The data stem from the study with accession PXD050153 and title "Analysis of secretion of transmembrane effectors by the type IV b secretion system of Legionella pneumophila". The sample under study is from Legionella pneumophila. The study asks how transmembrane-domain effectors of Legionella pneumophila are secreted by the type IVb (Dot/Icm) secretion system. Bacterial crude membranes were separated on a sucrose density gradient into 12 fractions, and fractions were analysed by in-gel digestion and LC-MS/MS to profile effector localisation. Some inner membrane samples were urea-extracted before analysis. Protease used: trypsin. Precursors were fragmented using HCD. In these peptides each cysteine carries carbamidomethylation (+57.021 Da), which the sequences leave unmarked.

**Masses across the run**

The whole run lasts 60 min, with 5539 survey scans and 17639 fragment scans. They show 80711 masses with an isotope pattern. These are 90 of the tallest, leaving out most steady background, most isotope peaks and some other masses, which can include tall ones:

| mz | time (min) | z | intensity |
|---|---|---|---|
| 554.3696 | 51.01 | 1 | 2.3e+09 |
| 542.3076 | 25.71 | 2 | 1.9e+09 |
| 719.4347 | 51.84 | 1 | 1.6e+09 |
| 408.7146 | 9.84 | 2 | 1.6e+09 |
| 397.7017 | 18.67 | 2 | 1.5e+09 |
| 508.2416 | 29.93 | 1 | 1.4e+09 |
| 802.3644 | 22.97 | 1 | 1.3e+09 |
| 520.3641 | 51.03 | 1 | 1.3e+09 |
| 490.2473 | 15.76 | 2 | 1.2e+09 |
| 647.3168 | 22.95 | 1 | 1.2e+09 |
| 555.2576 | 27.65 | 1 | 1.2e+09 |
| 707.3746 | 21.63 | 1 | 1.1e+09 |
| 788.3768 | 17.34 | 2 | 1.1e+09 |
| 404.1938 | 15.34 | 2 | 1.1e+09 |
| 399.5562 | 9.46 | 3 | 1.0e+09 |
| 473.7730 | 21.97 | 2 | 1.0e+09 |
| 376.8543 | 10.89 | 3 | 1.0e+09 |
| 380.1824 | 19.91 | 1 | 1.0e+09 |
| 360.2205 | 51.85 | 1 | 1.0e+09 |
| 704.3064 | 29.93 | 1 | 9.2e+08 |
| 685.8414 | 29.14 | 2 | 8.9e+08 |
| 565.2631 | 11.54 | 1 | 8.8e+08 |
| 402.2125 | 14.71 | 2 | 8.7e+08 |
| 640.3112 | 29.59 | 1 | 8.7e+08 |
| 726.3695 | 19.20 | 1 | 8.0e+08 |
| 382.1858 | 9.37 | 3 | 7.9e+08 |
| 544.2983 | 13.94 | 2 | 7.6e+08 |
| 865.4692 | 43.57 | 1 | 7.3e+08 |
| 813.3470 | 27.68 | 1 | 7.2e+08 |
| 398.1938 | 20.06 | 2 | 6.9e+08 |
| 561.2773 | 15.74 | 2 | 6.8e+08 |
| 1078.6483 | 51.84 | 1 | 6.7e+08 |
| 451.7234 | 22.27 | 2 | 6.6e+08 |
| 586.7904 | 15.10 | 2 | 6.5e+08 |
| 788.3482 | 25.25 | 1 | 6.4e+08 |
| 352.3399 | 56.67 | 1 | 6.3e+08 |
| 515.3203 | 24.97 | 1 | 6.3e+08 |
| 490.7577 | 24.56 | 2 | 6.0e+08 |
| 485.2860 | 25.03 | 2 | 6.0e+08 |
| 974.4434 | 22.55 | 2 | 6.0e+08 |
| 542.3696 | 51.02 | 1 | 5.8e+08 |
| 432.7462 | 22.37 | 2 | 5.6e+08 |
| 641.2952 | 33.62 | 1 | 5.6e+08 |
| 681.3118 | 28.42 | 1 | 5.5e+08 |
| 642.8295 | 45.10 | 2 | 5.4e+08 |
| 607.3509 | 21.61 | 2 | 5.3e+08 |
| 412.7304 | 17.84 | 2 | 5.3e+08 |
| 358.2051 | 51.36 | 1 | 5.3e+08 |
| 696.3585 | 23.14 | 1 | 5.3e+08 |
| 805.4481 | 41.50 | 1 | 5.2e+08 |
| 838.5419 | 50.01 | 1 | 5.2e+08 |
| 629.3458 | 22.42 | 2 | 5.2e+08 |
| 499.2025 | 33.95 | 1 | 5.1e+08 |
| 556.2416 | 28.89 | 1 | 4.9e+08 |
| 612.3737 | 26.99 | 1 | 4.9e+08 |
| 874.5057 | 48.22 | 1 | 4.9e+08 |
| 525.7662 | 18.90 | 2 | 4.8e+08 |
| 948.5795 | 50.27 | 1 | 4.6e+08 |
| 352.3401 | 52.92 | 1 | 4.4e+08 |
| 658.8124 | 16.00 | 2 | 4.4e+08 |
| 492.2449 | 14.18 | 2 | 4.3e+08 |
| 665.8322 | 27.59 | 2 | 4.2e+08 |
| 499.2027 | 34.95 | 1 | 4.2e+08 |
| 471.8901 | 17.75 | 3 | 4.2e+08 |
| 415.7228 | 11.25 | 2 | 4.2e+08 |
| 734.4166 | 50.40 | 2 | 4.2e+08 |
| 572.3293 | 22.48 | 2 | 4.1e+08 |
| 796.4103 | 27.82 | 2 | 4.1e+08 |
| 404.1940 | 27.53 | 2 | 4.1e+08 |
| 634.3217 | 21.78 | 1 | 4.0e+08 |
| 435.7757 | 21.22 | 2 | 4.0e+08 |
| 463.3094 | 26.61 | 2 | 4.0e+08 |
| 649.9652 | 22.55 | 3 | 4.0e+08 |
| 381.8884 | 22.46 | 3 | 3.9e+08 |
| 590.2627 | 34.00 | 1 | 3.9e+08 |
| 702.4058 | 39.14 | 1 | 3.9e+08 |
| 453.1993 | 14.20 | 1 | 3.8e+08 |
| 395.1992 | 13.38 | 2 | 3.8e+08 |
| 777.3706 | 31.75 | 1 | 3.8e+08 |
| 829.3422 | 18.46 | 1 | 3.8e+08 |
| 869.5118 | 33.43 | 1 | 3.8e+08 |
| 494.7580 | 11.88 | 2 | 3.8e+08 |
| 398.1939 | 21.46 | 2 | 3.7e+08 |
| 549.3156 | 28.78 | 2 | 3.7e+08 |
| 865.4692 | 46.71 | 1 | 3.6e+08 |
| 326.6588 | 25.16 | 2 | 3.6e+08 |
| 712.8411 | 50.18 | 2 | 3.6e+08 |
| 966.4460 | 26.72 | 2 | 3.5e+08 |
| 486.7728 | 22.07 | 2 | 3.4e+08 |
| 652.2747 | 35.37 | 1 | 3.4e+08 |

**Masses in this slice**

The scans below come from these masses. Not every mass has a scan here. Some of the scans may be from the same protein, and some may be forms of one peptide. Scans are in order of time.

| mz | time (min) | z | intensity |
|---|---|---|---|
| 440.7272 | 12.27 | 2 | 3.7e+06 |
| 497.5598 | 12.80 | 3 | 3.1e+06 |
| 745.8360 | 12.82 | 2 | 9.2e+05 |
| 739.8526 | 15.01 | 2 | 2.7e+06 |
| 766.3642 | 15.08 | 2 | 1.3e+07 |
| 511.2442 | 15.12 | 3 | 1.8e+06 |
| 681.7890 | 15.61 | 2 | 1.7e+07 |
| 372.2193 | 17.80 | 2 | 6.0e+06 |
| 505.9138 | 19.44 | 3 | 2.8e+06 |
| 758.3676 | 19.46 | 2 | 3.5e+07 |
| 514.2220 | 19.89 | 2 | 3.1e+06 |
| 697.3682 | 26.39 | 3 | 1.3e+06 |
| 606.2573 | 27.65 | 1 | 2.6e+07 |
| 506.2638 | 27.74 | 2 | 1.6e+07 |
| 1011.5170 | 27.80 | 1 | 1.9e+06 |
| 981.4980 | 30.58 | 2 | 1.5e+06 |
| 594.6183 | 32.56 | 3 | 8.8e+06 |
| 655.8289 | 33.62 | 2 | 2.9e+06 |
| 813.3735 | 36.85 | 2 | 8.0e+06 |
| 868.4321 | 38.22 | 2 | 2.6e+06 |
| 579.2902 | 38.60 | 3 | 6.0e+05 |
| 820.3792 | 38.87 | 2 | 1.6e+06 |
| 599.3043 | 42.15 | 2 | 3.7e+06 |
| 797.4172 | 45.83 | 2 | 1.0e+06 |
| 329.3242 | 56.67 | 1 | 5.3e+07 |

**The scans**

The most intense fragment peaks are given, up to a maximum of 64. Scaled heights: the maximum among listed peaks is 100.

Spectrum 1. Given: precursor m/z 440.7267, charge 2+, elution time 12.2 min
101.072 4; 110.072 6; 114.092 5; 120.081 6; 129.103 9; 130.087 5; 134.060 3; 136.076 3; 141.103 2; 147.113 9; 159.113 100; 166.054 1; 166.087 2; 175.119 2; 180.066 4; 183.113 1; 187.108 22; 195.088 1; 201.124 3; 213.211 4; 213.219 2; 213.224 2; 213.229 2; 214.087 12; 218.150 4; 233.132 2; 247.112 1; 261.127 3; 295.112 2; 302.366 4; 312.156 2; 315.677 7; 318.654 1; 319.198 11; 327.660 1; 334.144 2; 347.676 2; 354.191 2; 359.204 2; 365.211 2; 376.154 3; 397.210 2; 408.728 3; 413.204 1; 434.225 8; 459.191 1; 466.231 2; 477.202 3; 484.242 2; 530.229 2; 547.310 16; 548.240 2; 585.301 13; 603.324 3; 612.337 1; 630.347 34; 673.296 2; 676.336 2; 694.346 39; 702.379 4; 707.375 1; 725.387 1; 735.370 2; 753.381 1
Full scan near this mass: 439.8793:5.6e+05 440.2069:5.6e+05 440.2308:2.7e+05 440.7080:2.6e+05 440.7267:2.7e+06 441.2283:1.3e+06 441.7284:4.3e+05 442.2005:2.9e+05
Likeliest peptide: SVM[Oxidation]LDTAK
Confidence: 0.99
Runners-up: none
Protein: Cell division protein ZipA (JBJ86_00580, A0AAN5PGL8)
Peak assignments:
101.072 4 n/a; 110.072 6 n/a; 114.092 5 n/a; 120.081 6 n/a; 129.103 9 y1-18; 130.087 5 y1-17; 134.060 3 n/a; 136.076 3 n/a; 141.103 2 n/a; 147.113 9 y1; 159.113 100 a2; 166.054 1 n/a; 166.087 2 n/a; 175.119 2 n/a; 180.066 4 n/a; 183.113 1 n/a; 187.108 22 b2; 195.088 1 n/a; 201.124 3 y2-17; 213.211 4 n/a; 213.219 2 n/a; 213.224 2 n/a; 213.229 2 n/a; 214.087 12 n/a; 218.150 4 y2; 233.132 2 internal-M[Oxidation]L-28; 247.112 1 internal-VM[Oxidation]; 261.127 3 internal-M[Oxidation]L; 295.112 2 n/a; 302.366 4 n/a; 312.156 2 n/a; 315.677 7 y6-64^2; 318.654 1 n/a; 319.198 11 y3; 327.660 1 n/a; 334.144 2 b3; 347.676 2 y6^2; 354.191 2 n/a; 359.204 2 n/a; 365.211 2 y7-64^2; 376.154 3 internal-M[Oxidation]LD; 397.210 2 y7^2; 408.728 3 precursor-64^2; 413.204 1 n/a; 434.225 8 y4; 459.191 1 n/a; 466.231 2 n/a; 477.202 3 internal-M[Oxidation]LDT; 484.242 2 n/a; 530.229 2 n/a; 547.310 16 y5; 548.240 2 n/a; 585.301 13 n/a; 603.324 3 n/a; 612.337 1 n/a; 630.347 34 y6-64; 673.296 2 n/a; 676.336 2 y6-18; 694.346 39 y6; 702.379 4 n/a; 707.375 1 n/a; 725.387 1 n/a; 735.370 2 n/a; 753.381 1 n/a

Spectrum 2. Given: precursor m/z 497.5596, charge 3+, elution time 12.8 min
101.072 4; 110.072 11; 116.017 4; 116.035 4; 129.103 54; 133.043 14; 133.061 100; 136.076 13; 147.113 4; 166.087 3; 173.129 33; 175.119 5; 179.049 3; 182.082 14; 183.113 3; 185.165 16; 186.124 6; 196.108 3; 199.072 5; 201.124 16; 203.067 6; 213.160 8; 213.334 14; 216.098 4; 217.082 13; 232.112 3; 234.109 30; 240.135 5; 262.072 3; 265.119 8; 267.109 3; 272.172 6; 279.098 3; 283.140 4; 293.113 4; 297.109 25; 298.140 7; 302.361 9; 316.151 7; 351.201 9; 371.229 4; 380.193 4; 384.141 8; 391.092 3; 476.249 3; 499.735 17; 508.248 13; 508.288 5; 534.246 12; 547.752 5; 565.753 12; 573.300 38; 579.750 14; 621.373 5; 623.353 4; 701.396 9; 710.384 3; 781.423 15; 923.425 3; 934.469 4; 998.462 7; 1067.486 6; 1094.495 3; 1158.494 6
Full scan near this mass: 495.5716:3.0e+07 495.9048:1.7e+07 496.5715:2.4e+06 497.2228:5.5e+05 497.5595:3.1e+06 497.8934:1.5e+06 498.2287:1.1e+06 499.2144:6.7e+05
Likeliest peptide: KIEHLM[Oxidation]DDCVTN
Confidence: 0.99
Runners-up: none
Protein: Cell division protein ZipA (JBJ86_00580, A0AAN5PGL8)
Peak assignments:
101.072 4 n/a; 110.072 11 immonium H; 116.017 4 n/a; 116.035 4 y1-17; 129.103 54 n/a; 133.043 14 immonium C(cam); 133.061 100 y1; 136.076 13 n/a; 147.113 4 n/a; 166.087 3 n/a; 173.129 33 n/a; 175.119 5 n/a; 179.049 3 n/a; 182.082 14 n/a; 183.113 3 n/a; 185.165 16 n/a; 186.124 6 n/a; 196.108 3 n/a; 199.072 5 n/a; 201.124 16 n/a; 203.067 6 n/a; 213.160 8 n/a; 213.334 14 n/a; 216.098 4 y2-18; 217.082 13 y2-17; 232.112 3 n/a; 234.109 30 y2; 240.135 5 n/a; 262.072 3 n/a; 265.119 8 n/a; 267.109 3 n/a; 272.172 6 n/a; 279.098 3 n/a; 283.140 4 n/a; 293.113 4 n/a; 297.109 25 n/a; 298.140 7 n/a; 302.361 9 n/a; 316.151 7 y3-17; 351.201 9 n/a; 371.229 4 b3; 380.193 4 internal-IEH; 384.141 8 n/a; 391.092 3 internal-DDC; 476.249 3 n/a; 499.735 17 b8^2; 508.248 13 n/a; 508.288 5 b4; 534.246 12 n/a; 547.752 5 n/a; 565.753 12 n/a; 573.300 38 n/a; 579.750 14 b9^2; 621.373 5 b5; 623.353 4 n/a; 701.396 9 n/a; 710.384 3 n/a; 781.423 15 n/a; 923.425 3 n/a; 934.469 4 b8-64; 998.462 7 b8; 1067.486 6 n/a; 1094.495 3 b9-64; 1158.494 6 b9

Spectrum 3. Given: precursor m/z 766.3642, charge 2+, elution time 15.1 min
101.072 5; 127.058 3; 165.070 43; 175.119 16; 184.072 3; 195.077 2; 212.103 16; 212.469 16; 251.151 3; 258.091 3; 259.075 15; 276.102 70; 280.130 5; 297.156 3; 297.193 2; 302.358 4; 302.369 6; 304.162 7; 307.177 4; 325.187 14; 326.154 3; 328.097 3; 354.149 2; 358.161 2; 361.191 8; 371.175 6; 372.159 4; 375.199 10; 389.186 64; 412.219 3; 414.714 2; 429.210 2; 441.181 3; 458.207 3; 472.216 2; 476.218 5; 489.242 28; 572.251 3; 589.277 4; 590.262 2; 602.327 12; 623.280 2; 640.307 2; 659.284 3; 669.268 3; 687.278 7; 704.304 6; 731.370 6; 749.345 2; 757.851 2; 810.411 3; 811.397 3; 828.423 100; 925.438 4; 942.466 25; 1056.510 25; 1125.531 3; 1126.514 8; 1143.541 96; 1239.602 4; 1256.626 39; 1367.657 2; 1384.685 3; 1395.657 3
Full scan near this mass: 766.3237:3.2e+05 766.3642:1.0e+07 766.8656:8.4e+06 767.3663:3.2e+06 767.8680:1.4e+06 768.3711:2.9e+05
Likeliest peptide: M[Oxidation]QISNNPEINAER
Confidence: 0.99
Runners-up: none
Protein: Cell division protein ZipA (JBJ86_00580, A0AAN5PGL8)
Peak assignments:
101.072 5 immonium Q; 127.058 3 n/a; 165.070 43 n/a; 175.119 16 y1; 184.072 3 n/a; 195.077 2 n/a; 212.103 16 b2-64; 212.469 16 n/a; 251.151 3 n/a; 258.091 3 b2-18; 259.075 15 b2-17; 276.102 70 b2; 280.130 5 n/a; 297.156 3 n/a; 297.193 2 n/a; 302.358 4 n/a; 302.369 6 n/a; 304.162 7 y2; 307.177 4 n/a; 325.187 14 b3-64; 326.154 3 n/a; 328.097 3 n/a; 354.149 2 n/a; 358.161 2 n/a; 361.191 8 a3; 371.175 6 b3-18; 372.159 4 b3-17; 375.199 10 y3; 389.186 64 b3; 412.219 3 b4-64; 414.714 2 y7^2; 429.210 2 internal-ISNN; 441.181 3 n/a; 458.207 3 b4-18; 472.216 2 y4-17; 476.218 5 b4; 489.242 28 y4; 572.251 3 b5-18; 589.277 4 n/a; 590.262 2 b5; 602.327 12 y5; 623.280 2 n/a; 640.307 2 b6-64; 659.284 3 n/a; 669.268 3 n/a; 687.278 7 b6-17; 704.304 6 b6; 731.370 6 y6; 749.345 2 n/a; 757.851 2 precursor-17^2; 810.411 3 y7-18; 811.397 3 y7-17; 828.423 100 y7; 925.438 4 y8-17; 942.466 25 y8; 1056.510 25 y9; 1125.531 3 y10-18; 1126.514 8 y10-17; 1143.541 96 y10; 1239.602 4 y11-17; 1256.626 39 y11; 1367.657 2 y12-17; 1384.685 3 y12; 1395.657 3 n/a

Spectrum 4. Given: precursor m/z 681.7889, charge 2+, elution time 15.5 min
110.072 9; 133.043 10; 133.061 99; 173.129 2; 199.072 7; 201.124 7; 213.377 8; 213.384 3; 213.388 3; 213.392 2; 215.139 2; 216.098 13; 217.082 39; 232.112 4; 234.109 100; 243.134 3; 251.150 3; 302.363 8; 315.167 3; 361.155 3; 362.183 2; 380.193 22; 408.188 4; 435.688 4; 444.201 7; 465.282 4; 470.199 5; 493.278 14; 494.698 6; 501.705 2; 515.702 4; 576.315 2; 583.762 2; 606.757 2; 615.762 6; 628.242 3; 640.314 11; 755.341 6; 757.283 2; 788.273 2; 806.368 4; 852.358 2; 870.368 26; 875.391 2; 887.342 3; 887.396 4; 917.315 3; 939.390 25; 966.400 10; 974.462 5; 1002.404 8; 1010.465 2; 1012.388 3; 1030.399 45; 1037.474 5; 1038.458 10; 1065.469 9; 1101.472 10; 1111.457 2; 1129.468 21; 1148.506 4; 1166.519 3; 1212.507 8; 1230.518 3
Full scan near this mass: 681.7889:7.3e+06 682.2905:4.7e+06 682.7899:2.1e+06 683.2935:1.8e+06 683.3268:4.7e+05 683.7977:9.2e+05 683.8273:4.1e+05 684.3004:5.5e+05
Relative to scan 2, this peptide measures about 128.09 Da lighter. Shared peaks include that scan's y1 and y2. Shifted by that mass, divided by the ion's charge: scan 2's b3 to 243.134 (b2 here), b4 to 380.193 (b3 here), b5 to 493.278 (b4 here), b8 to 870.368 (b7 here), b8^2 to 435.688 (b7^2 here).
Likeliest peptide: IEHLM[Oxidation]DDCVTN
Confidence: 0.99
Runners-up: none
Protein: Cell division protein ZipA (JBJ86_00580, A0AAN5PGL8)
Peak assignments:
110.072 9 immonium H; 133.043 10 immonium C(cam); 133.061 99 y1; 173.129 2 internal-VT-28; 199.072 7 n/a; 201.124 7 internal-VT; 213.377 8 n/a; 213.384 3 n/a; 213.388 3 n/a; 213.392 2 n/a; 215.139 2 a2; 216.098 13 y2-18; 217.082 39 y2-17; 232.112 4 n/a; 234.109 100 y2; 243.134 3 b2; 251.150 3 internal-HL; 302.363 8 n/a; 315.167 3 y3-18; 361.155 3 internal-CVT; 362.183 2 b3-18; 380.193 22 b3; 408.188 4 n/a; 435.688 4 b7^2; 444.201 7 n/a; 465.282 4 a4; 470.199 5 n/a; 493.278 14 b4; 494.698 6 n/a; 501.705 2 n/a; 515.702 4 b8^2; 576.315 2 b5-64; 583.762 2 n/a; 606.757 2 b10-18^2; 615.762 6 b10^2; 628.242 3 n/a; 640.314 11 b5; 755.341 6 b6; 757.283 2 n/a; 788.273 2 n/a; 806.368 4 b7-64; 852.358 2 b7-18; 870.368 26 b7; 875.391 2 n/a; 887.342 3 n/a; 887.396 4 n/a; 917.315 3 n/a; 939.390 25 n/a; 966.400 10 b8-64; 974.462 5 n/a; 1002.404 8 a8; 1010.465 2 n/a; 1012.388 3 b8-18; 1030.399 45 b8; 1037.474 5 n/a; 1038.458 10 n/a; 1065.469 9 b9-64; 1101.472 10 a9; 1111.457 2 b9-18; 1129.468 21 b9; 1148.506 4 n/a; 1166.519 3 b10-64; 1212.507 8 b10-18; 1230.518 3 b10

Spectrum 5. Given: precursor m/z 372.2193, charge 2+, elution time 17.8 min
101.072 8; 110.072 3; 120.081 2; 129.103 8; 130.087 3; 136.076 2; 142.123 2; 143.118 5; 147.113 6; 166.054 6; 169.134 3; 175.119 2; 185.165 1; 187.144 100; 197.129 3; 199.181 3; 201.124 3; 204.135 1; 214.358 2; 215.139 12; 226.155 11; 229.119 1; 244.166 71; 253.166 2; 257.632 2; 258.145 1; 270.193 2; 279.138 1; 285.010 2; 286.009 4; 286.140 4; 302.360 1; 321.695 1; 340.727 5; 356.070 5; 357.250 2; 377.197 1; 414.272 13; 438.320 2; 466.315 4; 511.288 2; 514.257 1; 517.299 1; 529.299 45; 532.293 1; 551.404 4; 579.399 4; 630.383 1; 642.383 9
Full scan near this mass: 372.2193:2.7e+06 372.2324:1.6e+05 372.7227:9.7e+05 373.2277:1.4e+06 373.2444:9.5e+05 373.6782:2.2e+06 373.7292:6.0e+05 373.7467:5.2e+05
Likeliest peptide: TLDGLPK
Confidence: 0.99
Runners-up: none
Protein: MlaE family lipid ABC transporter permease subunit (JBJ86_09745, A0AAN5T132)
Peak assignments:
101.072 8 n/a; 110.072 3 n/a; 120.081 2 n/a; 129.103 8 y1-18; 130.087 3 y1-17; 136.076 2 n/a; 142.123 2 n/a; 143.118 5 n/a; 147.113 6 y1; 166.054 6 n/a; 169.134 3 n/a; 175.119 2 n/a; 185.165 1 n/a; 187.144 100 a2; 197.129 3 b2-18; 199.181 3 n/a; 201.124 3 internal-LD-28; 204.135 1 n/a; 214.358 2 n/a; 215.139 12 b2; 226.155 11 y2-18; 229.119 1 internal-LD; 244.166 71 y2; 253.166 2 n/a; 257.632 2 n/a; 258.145 1 n/a; 270.193 2 n/a; 279.138 1 n/a; 285.010 2 n/a; 286.009 4 n/a; 286.140 4 internal-LDG; 302.360 1 n/a; 321.695 1 y6^2; 340.727 5 n/a; 356.070 5 n/a; 357.250 2 y3; 377.197 1 n/a; 414.272 13 y4; 438.320 2 n/a; 466.315 4 n/a; 511.288 2 y5-18; 514.257 1 n/a; 517.299 1 n/a; 529.299 45 y5; 532.293 1 n/a; 551.404 4 n/a; 579.399 4 n/a; 630.383 1 n/a; 642.383 9 y6

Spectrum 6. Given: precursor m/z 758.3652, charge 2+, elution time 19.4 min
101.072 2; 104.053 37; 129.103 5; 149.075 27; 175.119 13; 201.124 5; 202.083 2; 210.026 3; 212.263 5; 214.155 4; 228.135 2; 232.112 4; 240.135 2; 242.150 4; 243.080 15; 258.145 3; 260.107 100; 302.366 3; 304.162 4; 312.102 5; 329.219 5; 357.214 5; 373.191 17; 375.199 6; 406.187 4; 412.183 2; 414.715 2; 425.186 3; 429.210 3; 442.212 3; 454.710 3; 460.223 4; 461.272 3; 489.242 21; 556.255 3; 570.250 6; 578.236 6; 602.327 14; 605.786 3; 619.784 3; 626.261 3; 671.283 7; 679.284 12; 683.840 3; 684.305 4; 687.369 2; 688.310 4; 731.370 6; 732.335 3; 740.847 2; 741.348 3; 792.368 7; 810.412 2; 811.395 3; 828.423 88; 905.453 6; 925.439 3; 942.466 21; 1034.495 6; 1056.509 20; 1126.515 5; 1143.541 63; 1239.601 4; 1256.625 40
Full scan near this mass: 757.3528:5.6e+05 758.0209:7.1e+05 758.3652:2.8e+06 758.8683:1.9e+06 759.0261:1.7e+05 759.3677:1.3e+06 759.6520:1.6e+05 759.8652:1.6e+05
Relative to scan 3, this peptide measures about 16.00 Da lighter. The peaks in common include scan 3's y5, y6, y7, y7^2, y8, y9, y10 and y11. Shifted by that mass: that scan's b2 to 260.107, b3 to 373.191, b4 to 460.223, b6 to 688.310.
Likeliest peptide: MQISNNPEINAER
Confidence: 0.99
Runners-up: none
Protein: Cell division protein ZipA (JBJ86_00580, A0AAN5PGL8)
Peak assignments:
101.072 2 immonium Q; 104.053 37 immonium M; 129.103 5 n/a; 149.075 27 n/a; 175.119 13 y1; 201.124 5 internal-IS; 202.083 2 internal-SN; 210.026 3 n/a; 212.263 5 n/a; 214.155 4 internal-QI-28; 228.135 2 internal-IN; 232.112 4 a2; 240.135 2 n/a; 242.150 4 internal-QI; 243.080 15 b2-17; 258.145 3 n/a; 260.107 100 b2; 302.366 3 n/a; 304.162 4 y2; 312.102 5 n/a; 329.219 5 n/a; 357.214 5 n/a; 373.191 17 b3; 375.199 6 y3; 406.187 4 n/a; 412.183 2 n/a; 414.715 2 y7^2; 425.186 3 n/a; 429.210 3 internal-ISNN; 442.212 3 b4-18; 454.710 3 n/a; 460.223 4 b4; 461.272 3 n/a; 489.242 21 y4; 556.255 3 b5-18; 570.250 6 n/a; 578.236 6 n/a; 602.327 14 y5; 605.786 3 n/a; 619.784 3 n/a; 626.261 3 n/a; 671.283 7 b6-17; 679.284 12 n/a; 683.840 3 y12-18^2; 684.305 4 n/a; 687.369 2 n/a; 688.310 4 b6; 731.370 6 y6; 732.335 3 n/a; 740.847 2 n/a; 741.348 3 n/a; 792.368 7 n/a; 810.412 2 y7-18; 811.395 3 y7-17; 828.423 88 y7; 905.453 6 n/a; 925.439 3 y8-17; 942.466 21 y8; 1034.495 6 n/a; 1056.509 20 y9; 1126.515 5 y10-17; 1143.541 63 y10; 1239.601 4 y11-17; 1256.625 40 y11

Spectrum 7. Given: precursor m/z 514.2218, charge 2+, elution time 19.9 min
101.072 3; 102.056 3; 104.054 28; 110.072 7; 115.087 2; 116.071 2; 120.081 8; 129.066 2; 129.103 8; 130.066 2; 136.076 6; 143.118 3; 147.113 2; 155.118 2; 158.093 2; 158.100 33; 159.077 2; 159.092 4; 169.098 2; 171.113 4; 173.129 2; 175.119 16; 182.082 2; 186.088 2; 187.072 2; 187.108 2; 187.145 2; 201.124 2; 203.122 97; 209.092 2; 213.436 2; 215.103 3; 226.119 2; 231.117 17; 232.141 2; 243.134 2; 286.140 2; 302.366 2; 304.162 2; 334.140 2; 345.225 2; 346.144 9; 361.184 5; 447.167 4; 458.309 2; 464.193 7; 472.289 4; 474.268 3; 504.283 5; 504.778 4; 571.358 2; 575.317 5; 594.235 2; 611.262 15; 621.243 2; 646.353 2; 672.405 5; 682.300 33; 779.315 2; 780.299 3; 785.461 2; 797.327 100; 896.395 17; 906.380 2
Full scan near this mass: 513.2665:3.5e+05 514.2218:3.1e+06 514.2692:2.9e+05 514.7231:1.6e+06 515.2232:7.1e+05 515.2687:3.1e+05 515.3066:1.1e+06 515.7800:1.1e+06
Likeliest peptide: MVDAFCER
Confidence: 0.99
Runners-up: none
Protein: Oligoketide cyclase/lipid transport protein (ratA, A0A131MLJ1)
Peak assignments:
101.072 3 n/a; 102.056 3 immonium E; 104.054 28 immonium M; 110.072 7 n/a; 115.087 2 n/a; 116.071 2 n/a; 120.081 8 immonium F; 129.066 2 n/a; 129.103 8 n/a; 130.066 2 n/a; 136.076 6 n/a; 143.118 3 n/a; 147.113 2 n/a; 155.118 2 n/a; 158.093 2 y1-17; 158.100 33 n/a; 159.077 2 internal-DA-28; 159.092 4 n/a; 169.098 2 n/a; 171.113 4 n/a; 173.129 2 n/a; 175.119 16 y1; 182.082 2 n/a; 186.088 2 n/a; 187.072 2 internal-DA; 187.108 2 internal-VD-28; 187.145 2 n/a; 201.124 2 n/a; 203.122 97 a2; 209.092 2 n/a; 213.436 2 n/a; 215.103 3 internal-VD; 226.119 2 n/a; 231.117 17 b2; 232.141 2 n/a; 243.134 2 n/a; 286.140 2 internal-VDA; 302.366 2 n/a; 304.162 2 y2; 334.140 2 internal-DAF; 345.225 2 n/a; 346.144 9 b3; 361.184 5 n/a; 447.167 4 y3-17; 458.309 2 n/a; 464.193 7 y3; 472.289 4 n/a; 474.268 3 n/a; 504.283 5 n/a; 504.778 4 n/a; 571.358 2 n/a; 575.317 5 n/a; 594.235 2 y4-17; 611.262 15 y4; 621.243 2 n/a; 646.353 2 n/a; 672.405 5 n/a; 682.300 33 y5; 779.315 2 y6-18; 780.299 3 y6-17; 785.461 2 n/a; 797.327 100 y6; 896.395 17 y7; 906.380 2 n/a

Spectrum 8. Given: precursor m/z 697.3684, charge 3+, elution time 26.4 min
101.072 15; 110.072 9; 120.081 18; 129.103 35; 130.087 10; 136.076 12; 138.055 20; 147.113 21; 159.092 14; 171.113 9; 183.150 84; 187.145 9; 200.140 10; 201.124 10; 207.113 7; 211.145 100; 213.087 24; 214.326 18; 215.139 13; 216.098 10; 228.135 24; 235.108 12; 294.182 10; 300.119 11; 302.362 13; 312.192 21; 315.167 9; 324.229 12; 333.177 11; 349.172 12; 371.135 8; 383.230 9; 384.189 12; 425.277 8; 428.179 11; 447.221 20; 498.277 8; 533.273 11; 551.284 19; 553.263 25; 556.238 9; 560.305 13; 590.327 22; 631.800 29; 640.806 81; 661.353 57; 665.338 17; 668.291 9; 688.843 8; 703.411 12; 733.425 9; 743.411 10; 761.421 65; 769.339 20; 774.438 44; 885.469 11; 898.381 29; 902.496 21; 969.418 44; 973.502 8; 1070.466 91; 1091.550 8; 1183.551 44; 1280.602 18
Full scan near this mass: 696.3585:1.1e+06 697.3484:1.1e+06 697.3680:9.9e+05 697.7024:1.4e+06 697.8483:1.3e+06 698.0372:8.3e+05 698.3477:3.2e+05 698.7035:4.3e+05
Likeliest peptide: KFSTSPLPDSQQITINGEK
Confidence: 0.99
Runners-up: none
Protein: MlaE family lipid ABC transporter permease subunit (JBJ86_09745, A0AAN5T132)
Peak assignments:
101.072 15 immonium Q; 110.072 9 n/a; 120.081 18 immonium F; 129.103 35 y1-18; 130.087 10 y1-17; 136.076 12 n/a; 138.055 20 n/a; 147.113 21 y1; 159.092 14 n/a; 171.113 9 n/a; 183.150 84 n/a; 187.145 9 n/a; 200.140 10 n/a; 201.124 10 n/a; 207.113 7 n/a; 211.145 100 n/a; 213.087 24 n/a; 214.326 18 n/a; 215.139 13 n/a; 216.098 10 n/a; 228.135 24 n/a; 235.108 12 n/a; 294.182 10 n/a; 300.119 11 internal-PDS; 302.362 13 n/a; 312.192 21 n/a; 315.167 9 y3-18; 324.229 12 n/a; 333.177 11 y3; 349.172 12 n/a; 371.135 8 n/a; 383.230 9 n/a; 384.189 12 n/a; 425.277 8 n/a; 428.179 11 internal-PDSQ; 447.221 20 y4; 498.277 8 n/a; 533.273 11 b5-18; 551.284 19 b5; 553.263 25 n/a; 556.238 9 internal-PDSQQ; 560.305 13 y5; 590.327 22 n/a; 631.800 29 n/a; 640.806 81 n/a; 661.353 57 y6; 665.338 17 y12^2; 668.291 9 n/a; 688.843 8 n/a; 703.411 12 n/a; 733.425 9 a7; 743.411 10 b7-18; 761.421 65 b7; 769.339 20 n/a; 774.438 44 y7; 885.469 11 y8-17; 898.381 29 n/a; 902.496 21 y8; 969.418 44 n/a; 973.502 8 b9; 1070.466 91 n/a; 1091.550 8 n/a; 1183.551 44 n/a; 1280.602 18 n/a

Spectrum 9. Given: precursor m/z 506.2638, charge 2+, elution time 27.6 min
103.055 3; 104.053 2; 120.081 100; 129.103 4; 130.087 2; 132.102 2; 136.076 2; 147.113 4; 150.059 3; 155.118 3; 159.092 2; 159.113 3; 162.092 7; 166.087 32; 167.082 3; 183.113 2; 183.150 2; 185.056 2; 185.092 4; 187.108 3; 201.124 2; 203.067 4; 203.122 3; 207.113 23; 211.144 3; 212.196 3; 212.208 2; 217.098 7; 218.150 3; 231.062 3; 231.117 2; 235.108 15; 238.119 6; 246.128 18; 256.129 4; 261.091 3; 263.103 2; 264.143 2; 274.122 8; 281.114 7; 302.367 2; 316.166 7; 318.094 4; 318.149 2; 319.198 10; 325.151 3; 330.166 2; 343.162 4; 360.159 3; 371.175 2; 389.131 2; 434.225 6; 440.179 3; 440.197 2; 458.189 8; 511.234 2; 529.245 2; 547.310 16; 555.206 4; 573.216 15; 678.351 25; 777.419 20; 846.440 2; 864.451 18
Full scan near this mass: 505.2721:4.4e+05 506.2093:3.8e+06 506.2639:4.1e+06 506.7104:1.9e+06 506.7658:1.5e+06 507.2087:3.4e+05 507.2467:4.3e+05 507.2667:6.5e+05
Compared with scan 1, the neutral mass is about 131.07 Da heavier. The peaks in common include scan 1's y1, y2, y3, y4 and y5.
Likeliest peptide: FSVMLDTAK
Confidence: 0.99
Runners-up: none
Protein: Cell division protein ZipA (JBJ86_00580, A0AAN5PGL8)
Peak assignments:
103.055 3 n/a; 104.053 2 immonium M; 120.081 100 immonium F; 129.103 4 y1-18; 130.087 2 y1-17; 132.102 2 n/a; 136.076 2 n/a; 147.113 4 y1; 150.059 3 n/a; 155.118 3 n/a; 159.092 2 n/a; 159.113 3 internal-SV-28; 162.092 7 n/a; 166.087 32 n/a; 167.082 3 n/a; 183.113 2 n/a; 183.150 2 n/a; 185.056 2 n/a; 185.092 4 n/a; 187.108 3 internal-SV; 201.124 2 y2-17; 203.067 4 n/a; 203.122 3 internal-VM-28; 207.113 23 a2; 211.144 3 n/a; 212.196 3 n/a; 212.208 2 n/a; 217.098 7 b2-18; 218.150 3 y2; 231.062 3 n/a; 231.117 2 internal-VM; 235.108 15 b2; 238.119 6 n/a; 246.128 18 n/a; 256.129 4 n/a; 261.091 3 n/a; 263.103 2 n/a; 264.143 2 n/a; 274.122 8 n/a; 281.114 7 n/a; 302.367 2 n/a; 316.166 7 b3-18; 318.094 4 n/a; 318.149 2 internal-SVM; 319.198 10 y3; 325.151 3 n/a; 330.166 2 internal-LDT; 343.162 4 n/a; 360.159 3 internal-MLD; 371.175 2 n/a; 389.131 2 n/a; 434.225 6 y4; 440.179 3 n/a; 440.197 2 n/a; 458.189 8 n/a; 511.234 2 n/a; 529.245 2 n/a; 547.310 16 y5; 555.206 4 n/a; 573.216 15 n/a; 678.351 25 y6; 777.419 20 y7; 846.440 2 y8-18; 864.451 18 y8

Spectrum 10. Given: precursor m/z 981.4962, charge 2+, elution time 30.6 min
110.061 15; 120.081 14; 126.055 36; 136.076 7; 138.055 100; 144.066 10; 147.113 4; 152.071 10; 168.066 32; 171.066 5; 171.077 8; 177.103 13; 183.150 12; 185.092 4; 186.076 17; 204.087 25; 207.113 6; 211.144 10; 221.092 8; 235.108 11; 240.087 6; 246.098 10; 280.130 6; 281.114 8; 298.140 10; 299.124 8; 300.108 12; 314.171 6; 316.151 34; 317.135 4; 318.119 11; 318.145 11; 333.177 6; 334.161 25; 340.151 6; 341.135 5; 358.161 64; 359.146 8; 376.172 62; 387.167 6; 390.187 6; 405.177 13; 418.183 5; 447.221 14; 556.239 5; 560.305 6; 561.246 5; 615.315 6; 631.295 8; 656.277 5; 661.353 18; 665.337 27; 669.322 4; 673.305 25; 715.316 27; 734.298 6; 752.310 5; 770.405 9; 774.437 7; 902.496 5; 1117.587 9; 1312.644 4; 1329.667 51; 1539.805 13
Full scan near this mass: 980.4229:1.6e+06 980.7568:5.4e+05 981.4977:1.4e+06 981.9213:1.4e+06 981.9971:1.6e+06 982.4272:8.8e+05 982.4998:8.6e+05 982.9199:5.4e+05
Against scan 8, the neutral mass is about 128.11 Da lighter. Recurring here: that scan's y1, y3, y4, y5, y6, y7, y8 and y12^2.
Likeliest peptide: FSTSPLPDSQQITINGEK
Confidence: 0.99
Runners-up: none
Protein: MlaE family lipid ABC transporter permease subunit (JBJ86_09745, A0AAN5T132)
Peak assignments:
110.061 15 n/a; 120.081 14 immonium F; 126.055 36 n/a; 136.076 7 n/a; 138.055 100 n/a; 144.066 10 n/a; 147.113 4 y1; 152.071 10 n/a; 168.066 32 n/a; 171.066 5 n/a; 171.077 8 n/a; 177.103 13 n/a; 183.150 12 n/a; 185.092 4 n/a; 186.076 17 n/a; 204.087 25 n/a; 207.113 6 a2; 211.144 10 n/a; 221.092 8 n/a; 235.108 11 b2; 240.087 6 n/a; 246.098 10 n/a; 280.130 6 n/a; 281.114 8 n/a; 298.140 10 n/a; 299.124 8 n/a; 300.108 12 n/a; 314.171 6 n/a; 316.151 34 y3-17; 317.135 4 n/a; 318.119 11 n/a; 318.145 11 b3-18; 333.177 6 y3; 334.161 25 n/a; 340.151 6 n/a; 341.135 5 n/a; 358.161 64 n/a; 359.146 8 n/a; 376.172 62 n/a; 387.167 6 n/a; 390.187 6 n/a; 405.177 13 b4-18; 418.183 5 n/a; 447.221 14 y4; 556.239 5 internal-PDSQQ; 560.305 6 y5; 561.246 5 n/a; 615.315 6 b6-18; 631.295 8 n/a; 656.277 5 n/a; 661.353 18 y6; 665.337 27 y12^2; 669.322 4 internal-PDSQQI; 673.305 25 n/a; 715.316 27 n/a; 734.298 6 n/a; 752.310 5 n/a; 770.405 9 y14^2; 774.437 7 y7; 902.496 5 y8; 1117.587 9 y10; 1312.644 4 y12-17; 1329.667 51 y12; 1539.805 13 y14

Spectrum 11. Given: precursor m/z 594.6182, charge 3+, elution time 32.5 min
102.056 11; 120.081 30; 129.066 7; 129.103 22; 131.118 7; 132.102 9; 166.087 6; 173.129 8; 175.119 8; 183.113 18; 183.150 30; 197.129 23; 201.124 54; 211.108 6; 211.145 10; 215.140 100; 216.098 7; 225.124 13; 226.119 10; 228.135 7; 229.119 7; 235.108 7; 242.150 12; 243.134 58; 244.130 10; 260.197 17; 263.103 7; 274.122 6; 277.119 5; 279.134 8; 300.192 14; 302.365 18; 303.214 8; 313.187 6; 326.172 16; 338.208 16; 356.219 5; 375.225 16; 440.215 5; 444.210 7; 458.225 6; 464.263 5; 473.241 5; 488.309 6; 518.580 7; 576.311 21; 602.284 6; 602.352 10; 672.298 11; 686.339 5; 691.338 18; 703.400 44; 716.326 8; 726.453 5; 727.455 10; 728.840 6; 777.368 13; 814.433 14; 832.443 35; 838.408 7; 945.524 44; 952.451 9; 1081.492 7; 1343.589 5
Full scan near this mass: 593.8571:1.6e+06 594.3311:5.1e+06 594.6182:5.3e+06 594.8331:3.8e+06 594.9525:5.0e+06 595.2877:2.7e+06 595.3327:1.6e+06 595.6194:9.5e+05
Likeliest peptide: EVPLDFENFDGSEKR
Confidence: 0.99
Runners-up: none
Protein: Cell division protein ZipA (JBJ86_00580, A0AAN5PGL8)
Peak assignments:
102.056 11 a1; 120.081 30 immonium F; 129.066 7 n/a; 129.103 22 n/a; 131.118 7 n/a; 132.102 9 n/a; 166.087 6 n/a; 173.129 8 n/a; 175.119 8 y1; 183.113 18 n/a; 183.150 30 n/a; 197.129 23 n/a; 201.124 54 a2; 211.108 6 b2-18; 211.145 10 n/a; 215.140 100 n/a; 216.098 7 n/a; 225.124 13 n/a; 226.119 10 n/a; 228.135 7 n/a; 229.119 7 b2; 235.108 7 n/a; 242.150 12 n/a; 243.134 58 n/a; 244.130 10 n/a; 260.197 17 n/a; 263.103 7 n/a; 274.122 6 n/a; 277.119 5 n/a; 279.134 8 n/a; 300.192 14 n/a; 302.365 18 n/a; 303.214 8 y2; 313.187 6 n/a; 326.172 16 b3; 338.208 16 n/a; 356.219 5 n/a; 375.225 16 n/a; 440.215 5 n/a; 444.210 7 n/a; 458.225 6 n/a; 464.263 5 n/a; 473.241 5 internal-PLDF; 488.309 6 n/a; 518.580 7 y13^3; 576.311 21 y5; 602.284 6 internal-PLDFE; 602.352 10 n/a; 672.298 11 y11^2; 686.339 5 n/a; 691.338 18 y6; 703.400 44 n/a; 716.326 8 internal-PLDFEN; 726.453 5 n/a; 727.455 10 n/a; 728.840 6 y12^2; 777.368 13 y13^2; 814.433 14 n/a; 832.443 35 n/a; 838.408 7 y7; 945.524 44 n/a; 952.451 9 y8; 1081.492 7 y9; 1343.589 5 y11

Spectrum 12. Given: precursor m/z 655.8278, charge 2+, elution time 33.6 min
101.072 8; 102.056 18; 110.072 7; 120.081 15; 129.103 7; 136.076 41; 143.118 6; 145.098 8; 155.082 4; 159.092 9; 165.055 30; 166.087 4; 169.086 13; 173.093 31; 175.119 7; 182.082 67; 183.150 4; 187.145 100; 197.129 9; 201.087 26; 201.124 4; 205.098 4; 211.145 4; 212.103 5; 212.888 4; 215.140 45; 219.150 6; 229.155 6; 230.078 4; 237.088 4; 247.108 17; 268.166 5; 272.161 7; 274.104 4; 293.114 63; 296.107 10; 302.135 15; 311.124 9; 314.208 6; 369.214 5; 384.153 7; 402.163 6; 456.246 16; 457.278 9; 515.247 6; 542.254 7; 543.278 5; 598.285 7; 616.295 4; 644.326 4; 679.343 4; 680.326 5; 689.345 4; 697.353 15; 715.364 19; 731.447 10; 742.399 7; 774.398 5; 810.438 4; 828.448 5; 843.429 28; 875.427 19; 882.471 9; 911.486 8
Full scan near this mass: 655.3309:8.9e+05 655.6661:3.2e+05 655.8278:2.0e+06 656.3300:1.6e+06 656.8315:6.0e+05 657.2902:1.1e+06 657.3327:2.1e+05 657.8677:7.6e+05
Likeliest peptide: no confident match

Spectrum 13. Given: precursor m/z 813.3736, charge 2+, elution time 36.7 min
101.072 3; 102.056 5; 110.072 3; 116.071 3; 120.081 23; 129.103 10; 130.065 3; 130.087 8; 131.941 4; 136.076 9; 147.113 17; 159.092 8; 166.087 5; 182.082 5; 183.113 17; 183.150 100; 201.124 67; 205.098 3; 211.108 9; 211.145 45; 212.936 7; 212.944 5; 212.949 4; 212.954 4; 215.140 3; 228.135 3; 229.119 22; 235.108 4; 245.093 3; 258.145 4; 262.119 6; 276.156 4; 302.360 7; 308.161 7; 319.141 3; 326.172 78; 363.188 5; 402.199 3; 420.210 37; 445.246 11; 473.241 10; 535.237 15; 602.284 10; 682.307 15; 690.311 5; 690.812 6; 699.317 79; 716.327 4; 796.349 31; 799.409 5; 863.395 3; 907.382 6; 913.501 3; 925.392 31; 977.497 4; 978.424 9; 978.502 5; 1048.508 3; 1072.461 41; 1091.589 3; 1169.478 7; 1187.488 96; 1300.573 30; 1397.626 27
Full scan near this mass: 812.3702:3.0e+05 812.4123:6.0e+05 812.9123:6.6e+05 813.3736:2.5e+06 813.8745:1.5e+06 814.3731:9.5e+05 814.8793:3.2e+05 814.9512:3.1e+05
Compared with scan 11, the neutral mass is about 156.10 Da lighter. Shared peaks include scan 11's b2 and b3. Moved by the same mass: scan 11's y2 to 147.113 (y1 here), y5 to 420.210 (y4 here), y6 to 535.237 (y5 here), y7 to 682.307 (y6 here), y8 to 796.349 (y7 here).
Likeliest peptide: EVPLDFENFDGSEK
Confidence: 0.99
Runners-up: none
Protein: Cell division protein ZipA (JBJ86_00580, A0AAN5PGL8)
Peak assignments:
101.072 3 n/a; 102.056 5 a1; 110.072 3 n/a; 116.071 3 n/a; 120.081 23 immonium F; 129.103 10 y1-18; 130.065 3 n/a; 130.087 8 y1-17; 131.941 4 n/a; 136.076 9 n/a; 147.113 17 y1; 159.092 8 n/a; 166.087 5 n/a; 182.082 5 n/a; 183.113 17 n/a; 183.150 100 internal-PL-28; 201.124 67 a2; 205.098 3 n/a; 211.108 9 b2-18; 211.145 45 internal-PL; 212.936 7 n/a; 212.944 5 n/a; 212.949 4 n/a; 212.954 4 n/a; 215.140 3 n/a; 228.135 3 n/a; 229.119 22 b2; 235.108 4 n/a; 245.093 3 n/a; 258.145 4 y2-18; 262.119 6 internal-NF; 276.156 4 y2; 302.360 7 n/a; 308.161 7 b3-18; 319.141 3 n/a; 326.172 78 b3; 363.188 5 y3; 402.199 3 y4-18; 420.210 37 y4; 445.246 11 n/a; 473.241 10 internal-PLDF; 535.237 15 y5; 602.284 10 internal-PLDFE; 682.307 15 y6; 690.311 5 y12-18^2; 690.812 6 y12-18^2 M+1; 699.317 79 y12^2; 716.327 4 internal-PLDFEN; 796.349 31 y7; 799.409 5 n/a; 863.395 3 n/a; 907.382 6 y8-18; 913.501 3 n/a; 925.392 31 y8; 977.497 4 n/a; 978.424 9 n/a; 978.502 5 n/a; 1048.508 3 n/a; 1072.461 41 y9; 1091.589 3 n/a; 1169.478 7 y10-18; 1187.488 96 y10; 1300.573 30 y11; 1397.626 27 y12

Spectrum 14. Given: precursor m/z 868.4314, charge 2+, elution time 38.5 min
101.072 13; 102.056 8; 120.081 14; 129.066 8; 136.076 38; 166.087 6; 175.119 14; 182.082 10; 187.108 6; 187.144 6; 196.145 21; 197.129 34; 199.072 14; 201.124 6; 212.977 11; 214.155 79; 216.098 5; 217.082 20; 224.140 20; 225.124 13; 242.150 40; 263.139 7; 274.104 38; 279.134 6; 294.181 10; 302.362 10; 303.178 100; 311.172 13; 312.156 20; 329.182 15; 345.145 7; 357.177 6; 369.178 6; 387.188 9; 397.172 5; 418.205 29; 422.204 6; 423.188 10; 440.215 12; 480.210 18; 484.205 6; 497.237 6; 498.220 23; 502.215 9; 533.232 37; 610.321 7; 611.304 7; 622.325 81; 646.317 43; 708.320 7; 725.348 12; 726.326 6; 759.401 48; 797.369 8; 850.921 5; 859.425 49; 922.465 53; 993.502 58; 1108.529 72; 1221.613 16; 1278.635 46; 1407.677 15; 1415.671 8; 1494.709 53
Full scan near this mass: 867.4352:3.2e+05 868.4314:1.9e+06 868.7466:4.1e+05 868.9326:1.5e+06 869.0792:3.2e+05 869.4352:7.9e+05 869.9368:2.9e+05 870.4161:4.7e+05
Likeliest peptide: QLSEGLDAYLLDDQR
Confidence: 0.99
Runners-up: none
Protein: Cell division protein ZipA (JBJ86_00580, A0AAN5PGL8)
Peak assignments:
101.072 13 a1; 102.056 8 immonium E; 120.081 14 n/a; 129.066 8 n/a; 136.076 38 immonium Y; 166.087 6 n/a; 175.119 14 y1; 182.082 10 n/a; 187.108 6 n/a; 187.144 6 n/a; 196.145 21 n/a; 197.129 34 n/a; 199.072 14 internal-SE-18; 201.124 6 internal-LS; 212.977 11 n/a; 214.155 79 a2; 216.098 5 n/a; 217.082 20 internal-SE; 224.140 20 b2-18; 225.124 13 b2-17; 242.150 40 b2; 263.139 7 n/a; 274.104 38 internal-SEG; 279.134 6 n/a; 294.181 10 n/a; 302.362 10 n/a; 303.178 100 y2; 311.172 13 b3-18; 312.156 20 b3-17; 329.182 15 b3; 345.145 7 n/a; 357.177 6 internal-GLDA; 369.178 6 n/a; 387.188 9 internal-LSEG; 397.172 5 n/a; 418.205 29 y3; 422.204 6 n/a; 423.188 10 n/a; 440.215 12 b4-18; 480.210 18 n/a; 484.205 6 n/a; 497.237 6 b5-18; 498.220 23 b5-17; 502.215 9 n/a; 533.232 37 y4; 610.321 7 b6-18; 611.304 7 n/a; 622.325 81 n/a; 646.317 43 y5; 708.320 7 n/a; 725.348 12 b7-18; 726.326 6 b7-17; 759.401 48 y6; 797.369 8 b8-17; 850.921 5 n/a; 859.425 49 precursor-18^2; 922.465 53 y7; 993.502 58 y8; 1108.529 72 y9; 1221.613 16 y10; 1278.635 46 y11; 1407.677 15 y12; 1415.671 8 b13-18; 1494.709 53 y13

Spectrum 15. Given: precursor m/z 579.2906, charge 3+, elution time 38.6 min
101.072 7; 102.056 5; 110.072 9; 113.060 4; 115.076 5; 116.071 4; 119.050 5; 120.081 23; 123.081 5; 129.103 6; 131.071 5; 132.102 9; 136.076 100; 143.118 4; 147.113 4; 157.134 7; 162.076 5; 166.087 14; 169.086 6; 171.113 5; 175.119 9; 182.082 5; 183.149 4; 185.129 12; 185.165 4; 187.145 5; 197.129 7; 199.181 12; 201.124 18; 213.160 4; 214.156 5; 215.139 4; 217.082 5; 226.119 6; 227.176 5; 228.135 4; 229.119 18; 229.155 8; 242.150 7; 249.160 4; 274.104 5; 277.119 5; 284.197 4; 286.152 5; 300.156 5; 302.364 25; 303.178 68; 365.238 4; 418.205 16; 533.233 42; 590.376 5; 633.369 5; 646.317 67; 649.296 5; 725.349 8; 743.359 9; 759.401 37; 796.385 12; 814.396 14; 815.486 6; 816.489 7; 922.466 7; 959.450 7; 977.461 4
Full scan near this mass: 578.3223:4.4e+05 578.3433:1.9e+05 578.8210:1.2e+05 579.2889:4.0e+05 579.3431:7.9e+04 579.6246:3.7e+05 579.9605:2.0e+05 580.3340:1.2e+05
Same neutral mass as scan 14, at another charge and at about the same time. The peaks in common include scan 14's b2, y1, y2, y3, y4, y5, y6 and y7.
Likeliest peptide: QLSEGLDAYLLDDQR
Confidence: 0.99
Runners-up: none
Protein: Cell division protein ZipA (JBJ86_00580, A0AAN5PGL8)
Peak assignments:
101.072 7 a1; 102.056 5 immonium E; 110.072 9 n/a; 113.060 4 n/a; 115.076 5 n/a; 116.071 4 n/a; 119.050 5 n/a; 120.081 23 n/a; 123.081 5 n/a; 129.103 6 n/a; 131.071 5 n/a; 132.102 9 n/a; 136.076 100 immonium Y; 143.118 4 internal-GL-28; 147.113 4 n/a; 157.134 7 n/a; 162.076 5 n/a; 166.087 14 n/a; 169.086 6 n/a; 171.113 5 internal-GL; 175.119 9 y1; 182.082 5 n/a; 183.149 4 n/a; 185.129 12 n/a; 185.165 4 n/a; 187.145 5 n/a; 197.129 7 n/a; 199.181 12 internal-LL-28; 201.124 18 internal-LS; 213.160 4 n/a; 214.156 5 a2; 215.139 4 n/a; 217.082 5 internal-SE; 226.119 6 n/a; 227.176 5 internal-LL; 228.135 4 n/a; 229.119 18 internal-LD; 229.155 8 n/a; 242.150 7 b2; 249.160 4 n/a; 274.104 5 internal-SEG; 277.119 5 n/a; 284.197 4 n/a; 286.152 5 y2-17; 300.156 5 internal-EGL; 302.364 25 n/a; 303.178 68 y2; 365.238 4 n/a; 418.205 16 y3; 533.233 42 y4; 590.376 5 n/a; 633.369 5 n/a; 646.317 67 y5; 649.296 5 n/a; 725.349 8 b7-18; 743.359 9 b7; 759.401 37 y6; 796.385 12 b8-18; 814.396 14 b8; 815.486 6 n/a; 816.489 7 n/a; 922.466 7 y7; 959.450 7 b9-18; 977.461 4 b9

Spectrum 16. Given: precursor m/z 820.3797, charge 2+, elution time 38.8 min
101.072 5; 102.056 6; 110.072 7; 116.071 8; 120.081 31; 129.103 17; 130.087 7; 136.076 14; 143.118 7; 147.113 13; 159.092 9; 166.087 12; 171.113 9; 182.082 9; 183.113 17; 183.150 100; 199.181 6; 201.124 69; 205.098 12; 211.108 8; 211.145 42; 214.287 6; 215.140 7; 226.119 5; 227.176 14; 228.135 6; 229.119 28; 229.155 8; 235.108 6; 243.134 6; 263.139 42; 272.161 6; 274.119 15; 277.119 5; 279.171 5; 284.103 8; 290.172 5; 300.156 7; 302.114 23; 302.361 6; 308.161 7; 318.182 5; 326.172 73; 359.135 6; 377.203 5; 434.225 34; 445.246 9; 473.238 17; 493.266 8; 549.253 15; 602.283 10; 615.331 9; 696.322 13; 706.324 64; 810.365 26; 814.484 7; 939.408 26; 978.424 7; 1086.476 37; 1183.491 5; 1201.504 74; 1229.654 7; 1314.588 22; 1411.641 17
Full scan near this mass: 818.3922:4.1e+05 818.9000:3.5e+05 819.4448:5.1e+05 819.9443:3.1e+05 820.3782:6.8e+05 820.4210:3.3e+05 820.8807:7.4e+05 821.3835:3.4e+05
Compared with scan 13, this peptide measures about 14.01 Da heavier. Shared peaks include that scan's b2, b3 and y1. Moved by the same mass: that scan's y2 to 290.172, y3 to 377.203, y4 to 434.225, y5 to 549.253, y6 to 696.322.
Likeliest peptide: EVPLDFENFDGSE[Methyl]K
Confidence: 0.90
Runners-up: none
Protein: Cell division protein ZipA (JBJ86_00580, A0AAN5PGL8)
Peak assignments:
101.072 5 n/a; 102.056 6 a1; 110.072 7 n/a; 116.071 8 n/a; 120.081 31 immonium F; 129.103 17 y1-18; 130.087 7 y1-17; 136.076 14 n/a; 143.118 7 n/a; 147.113 13 y1; 159.092 9 n/a; 166.087 12 n/a; 171.113 9 n/a; 182.082 9 n/a; 183.113 17 n/a; 183.150 100 internal-PL-28; 199.181 6 n/a; 201.124 69 a2; 205.098 12 n/a; 211.108 8 b2-18; 211.145 42 internal-PL; 214.287 6 n/a; 215.140 7 n/a; 226.119 5 n/a; 227.176 14 n/a; 228.135 6 n/a; 229.119 28 b2; 229.155 8 n/a; 235.108 6 n/a; 243.134 6 n/a; 263.139 42 n/a; 272.161 6 y2-18; 274.119 15 n/a; 277.119 5 internal-FE; 279.171 5 n/a; 284.103 8 n/a; 290.172 5 y2; 300.156 7 n/a; 302.114 23 n/a; 302.361 6 n/a; 308.161 7 b3-18; 318.182 5 n/a; 326.172 73 b3; 359.135 6 n/a; 377.203 5 y3; 434.225 34 y4; 445.246 9 n/a; 473.238 17 internal-PLDF; 493.266 8 n/a; 549.253 15 y5; 602.283 10 internal-PLDFE; 615.331 9 n/a; 696.322 13 y6; 706.324 64 y12^2; 810.365 26 y7; 814.484 7 n/a; 939.408 26 y8; 978.424 7 n/a; 1086.476 37 y9; 1183.491 5 y10-18; 1201.504 74 y10; 1229.654 7 n/a; 1314.588 22 y11; 1411.641 17 y12

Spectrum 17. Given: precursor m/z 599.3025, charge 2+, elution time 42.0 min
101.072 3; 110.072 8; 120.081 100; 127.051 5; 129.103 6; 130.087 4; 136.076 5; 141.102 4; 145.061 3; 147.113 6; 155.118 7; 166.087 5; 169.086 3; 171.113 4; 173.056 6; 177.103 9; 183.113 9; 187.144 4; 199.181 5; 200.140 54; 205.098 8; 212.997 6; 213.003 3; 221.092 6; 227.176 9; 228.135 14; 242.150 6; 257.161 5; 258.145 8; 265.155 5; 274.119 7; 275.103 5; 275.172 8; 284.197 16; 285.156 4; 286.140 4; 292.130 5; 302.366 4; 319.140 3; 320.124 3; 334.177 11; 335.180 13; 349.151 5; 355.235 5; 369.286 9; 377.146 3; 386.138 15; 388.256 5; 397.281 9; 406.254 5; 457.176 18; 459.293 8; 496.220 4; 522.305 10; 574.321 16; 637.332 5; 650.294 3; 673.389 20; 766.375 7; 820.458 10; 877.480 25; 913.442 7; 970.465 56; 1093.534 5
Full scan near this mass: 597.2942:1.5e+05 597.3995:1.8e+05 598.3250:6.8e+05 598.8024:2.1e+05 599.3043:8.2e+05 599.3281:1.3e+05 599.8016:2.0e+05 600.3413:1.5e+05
Likeliest peptide: NIGFEDFLSR
Confidence: 0.99
Runners-up: none
Protein: MlaE family lipid ABC transporter permease subunit (JBJ86_09745, A0AAN5T132)
Peak assignments:
101.072 3 n/a; 110.072 8 n/a; 120.081 100 immonium F; 127.051 5 n/a; 129.103 6 n/a; 130.087 4 n/a; 136.076 5 n/a; 141.102 4 n/a; 145.061 3 n/a; 147.113 6 n/a; 155.118 7 n/a; 166.087 5 n/a; 169.086 3 n/a; 171.113 4 internal-IG; 173.056 6 n/a; 177.103 9 internal-GF-28; 183.113 9 n/a; 187.144 4 n/a; 199.181 5 n/a; 200.140 54 a2; 205.098 8 internal-GF; 212.997 6 n/a; 213.003 3 n/a; 221.092 6 n/a; 227.176 9 n/a; 228.135 14 b2; 242.150 6 n/a; 257.161 5 a3; 258.145 8 n/a; 265.155 5 n/a; 274.119 7 n/a; 275.103 5 n/a; 275.172 8 n/a; 284.197 16 n/a; 285.156 4 b3; 286.140 4 n/a; 292.130 5 n/a; 302.366 4 n/a; 319.140 3 n/a; 320.124 3 n/a; 334.177 11 n/a; 335.180 13 n/a; 349.151 5 n/a; 355.235 5 n/a; 369.286 9 n/a; 377.146 3 n/a; 386.138 15 n/a; 388.256 5 n/a; 397.281 9 n/a; 406.254 5 n/a; 457.176 18 n/a; 459.293 8 n/a; 496.220 4 n/a; 522.305 10 y4; 574.321 16 n/a; 637.332 5 y5; 650.294 3 n/a; 673.389 20 n/a; 766.375 7 y6; 820.458 10 n/a; 877.480 25 n/a; 913.442 7 y7; 970.465 56 y8; 1093.534 5 n/a

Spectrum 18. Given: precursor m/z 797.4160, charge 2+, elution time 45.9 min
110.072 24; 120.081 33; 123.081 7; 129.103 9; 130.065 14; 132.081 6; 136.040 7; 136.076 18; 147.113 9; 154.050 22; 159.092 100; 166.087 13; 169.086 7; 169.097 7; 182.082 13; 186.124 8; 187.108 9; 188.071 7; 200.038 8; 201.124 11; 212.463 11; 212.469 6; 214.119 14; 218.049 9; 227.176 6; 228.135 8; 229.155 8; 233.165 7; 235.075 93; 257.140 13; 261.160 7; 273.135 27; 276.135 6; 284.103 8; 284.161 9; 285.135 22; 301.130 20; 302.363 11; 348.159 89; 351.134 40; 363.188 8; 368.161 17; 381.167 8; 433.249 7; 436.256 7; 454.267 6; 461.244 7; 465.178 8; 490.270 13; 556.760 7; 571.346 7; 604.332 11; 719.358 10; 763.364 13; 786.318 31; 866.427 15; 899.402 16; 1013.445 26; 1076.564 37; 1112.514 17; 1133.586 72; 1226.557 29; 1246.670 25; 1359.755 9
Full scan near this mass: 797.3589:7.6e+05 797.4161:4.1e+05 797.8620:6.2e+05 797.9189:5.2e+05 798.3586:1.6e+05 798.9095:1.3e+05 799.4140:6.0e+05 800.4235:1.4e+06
Likeliest peptide: SM[Oxidation]LLGPIFDQITDK
Confidence: 0.99
Runners-up: none
Protein: Oligoketide cyclase/lipid transport protein (ratA, A0A131MLJ1)
Peak assignments:
110.072 24 n/a; 120.081 33 immonium F; 123.081 7 n/a; 129.103 9 y1-18; 130.065 14 n/a; 132.081 6 n/a; 136.040 7 n/a; 136.076 18 n/a; 147.113 9 y1; 154.050 22 n/a; 159.092 100 n/a; 166.087 13 n/a; 169.086 7 n/a; 169.097 7 n/a; 182.082 13 n/a; 186.124 8 n/a; 187.108 9 n/a; 188.071 7 n/a; 200.038 8 n/a; 201.124 11 n/a; 212.463 11 n/a; 212.469 6 n/a; 214.119 14 n/a; 218.049 9 n/a; 227.176 6 n/a; 228.135 8 n/a; 229.155 8 n/a; 233.165 7 n/a; 235.075 93 b2; 257.140 13 n/a; 261.160 7 n/a; 273.135 27 n/a; 276.135 6 n/a; 284.103 8 n/a; 284.161 9 b3-64; 285.135 22 n/a; 301.130 20 n/a; 302.363 11 n/a; 348.159 89 b3; 351.134 40 n/a; 363.188 8 y3; 368.161 17 n/a; 381.167 8 n/a; 433.249 7 a4; 436.256 7 n/a; 454.267 6 b5-64; 461.244 7 b4; 465.178 8 n/a; 490.270 13 n/a; 556.760 7 n/a; 571.346 7 n/a; 604.332 11 y5; 719.358 10 y6; 763.364 13 n/a; 786.318 31 n/a; 866.427 15 y7; 899.402 16 n/a; 1013.445 26 n/a; 1076.564 37 y9; 1112.514 17 n/a; 1133.586 72 y10; 1226.557 29 n/a; 1246.670 25 y11; 1359.755 9 y12

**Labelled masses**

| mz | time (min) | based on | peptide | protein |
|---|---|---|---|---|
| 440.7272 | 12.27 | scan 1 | SVM[Oxidation]LDTAK | Cell division protein ZipA (A0AAN5PGL8) |
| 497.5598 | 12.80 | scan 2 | KIEHLM[Oxidation]DDCVTN | Cell division protein ZipA (A0AAN5PGL8) |
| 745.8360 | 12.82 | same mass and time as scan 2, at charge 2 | KIEHLM[Oxidation]DDCVTN | Cell division protein ZipA (A0AAN5PGL8) |
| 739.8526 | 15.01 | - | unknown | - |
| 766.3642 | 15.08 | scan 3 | M[Oxidation]QISNNPEINAER | Cell division protein ZipA (A0AAN5PGL8) |
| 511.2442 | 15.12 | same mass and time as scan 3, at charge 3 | M[Oxidation]QISNNPEINAER | Cell division protein ZipA (A0AAN5PGL8) |
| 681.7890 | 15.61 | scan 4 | IEHLM[Oxidation]DDCVTN | Cell division protein ZipA (A0AAN5PGL8) |
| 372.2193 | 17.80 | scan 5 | TLDGLPK | MlaE family lipid ABC transporter permease subunit (A0AAN5T132) |
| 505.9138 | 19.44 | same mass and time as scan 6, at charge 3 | MQISNNPEINAER | Cell division protein ZipA (A0AAN5PGL8) |
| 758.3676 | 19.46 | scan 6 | MQISNNPEINAER | Cell division protein ZipA (A0AAN5PGL8) |
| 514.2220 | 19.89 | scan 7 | MVDAFCER | ratA |
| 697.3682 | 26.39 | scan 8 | KFSTSPLPDSQQITINGEK | MlaE family lipid ABC transporter permease subunit (A0AAN5T132) |
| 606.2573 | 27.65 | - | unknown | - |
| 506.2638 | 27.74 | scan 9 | FSVMLDTAK | Cell division protein ZipA (A0AAN5PGL8) |
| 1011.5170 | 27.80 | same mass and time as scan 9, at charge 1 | FSVMLDTAK | Cell division protein ZipA (A0AAN5PGL8) |
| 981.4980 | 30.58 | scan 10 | FSTSPLPDSQQITINGEK | MlaE family lipid ABC transporter permease subunit (A0AAN5T132) |
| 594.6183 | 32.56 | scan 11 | EVPLDFENFDGSEKR | Cell division protein ZipA (A0AAN5PGL8) |
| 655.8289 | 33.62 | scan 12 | unknown | - |
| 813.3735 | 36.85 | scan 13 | EVPLDFENFDGSEK | Cell division protein ZipA (A0AAN5PGL8) |
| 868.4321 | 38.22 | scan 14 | QLSEGLDAYLLDDQR | Cell division protein ZipA (A0AAN5PGL8) |
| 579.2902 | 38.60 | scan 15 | QLSEGLDAYLLDDQR | Cell division protein ZipA (A0AAN5PGL8) |
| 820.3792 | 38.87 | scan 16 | EVPLDFENFDGSE[Methyl]K | Cell division protein ZipA (A0AAN5PGL8) |
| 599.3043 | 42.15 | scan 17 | NIGFEDFLSR | MlaE family lipid ABC transporter permease subunit (A0AAN5T132) |
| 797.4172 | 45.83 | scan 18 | SM[Oxidation]LLGPIFDQITDK | ratA |
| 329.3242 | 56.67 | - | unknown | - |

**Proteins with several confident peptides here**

- Scans 1, 2, 3, 4, 6, 9, 11, 13, 14, 15 and 16: 8 peptides of Cell division protein ZipA (JBJ86_00580, A0AAN5PGL8). These scans cover residues 67-81, 196-232 and 248-259 of its 259 residues.
- Scans 5, 8, 10 and 17: 4 peptides of MlaE family lipid ABC transporter permease subunit (JBJ86_09745, A0AAN5T132). These scans cover residues 27-52 and 292-301 of its 374 residues.
- Scans 7 and 18: 2 peptides of Oligoketide cyclase/lipid transport protein (ratA, A0A131MLJ1). These scans cover residues 115-136 of its 144 residues.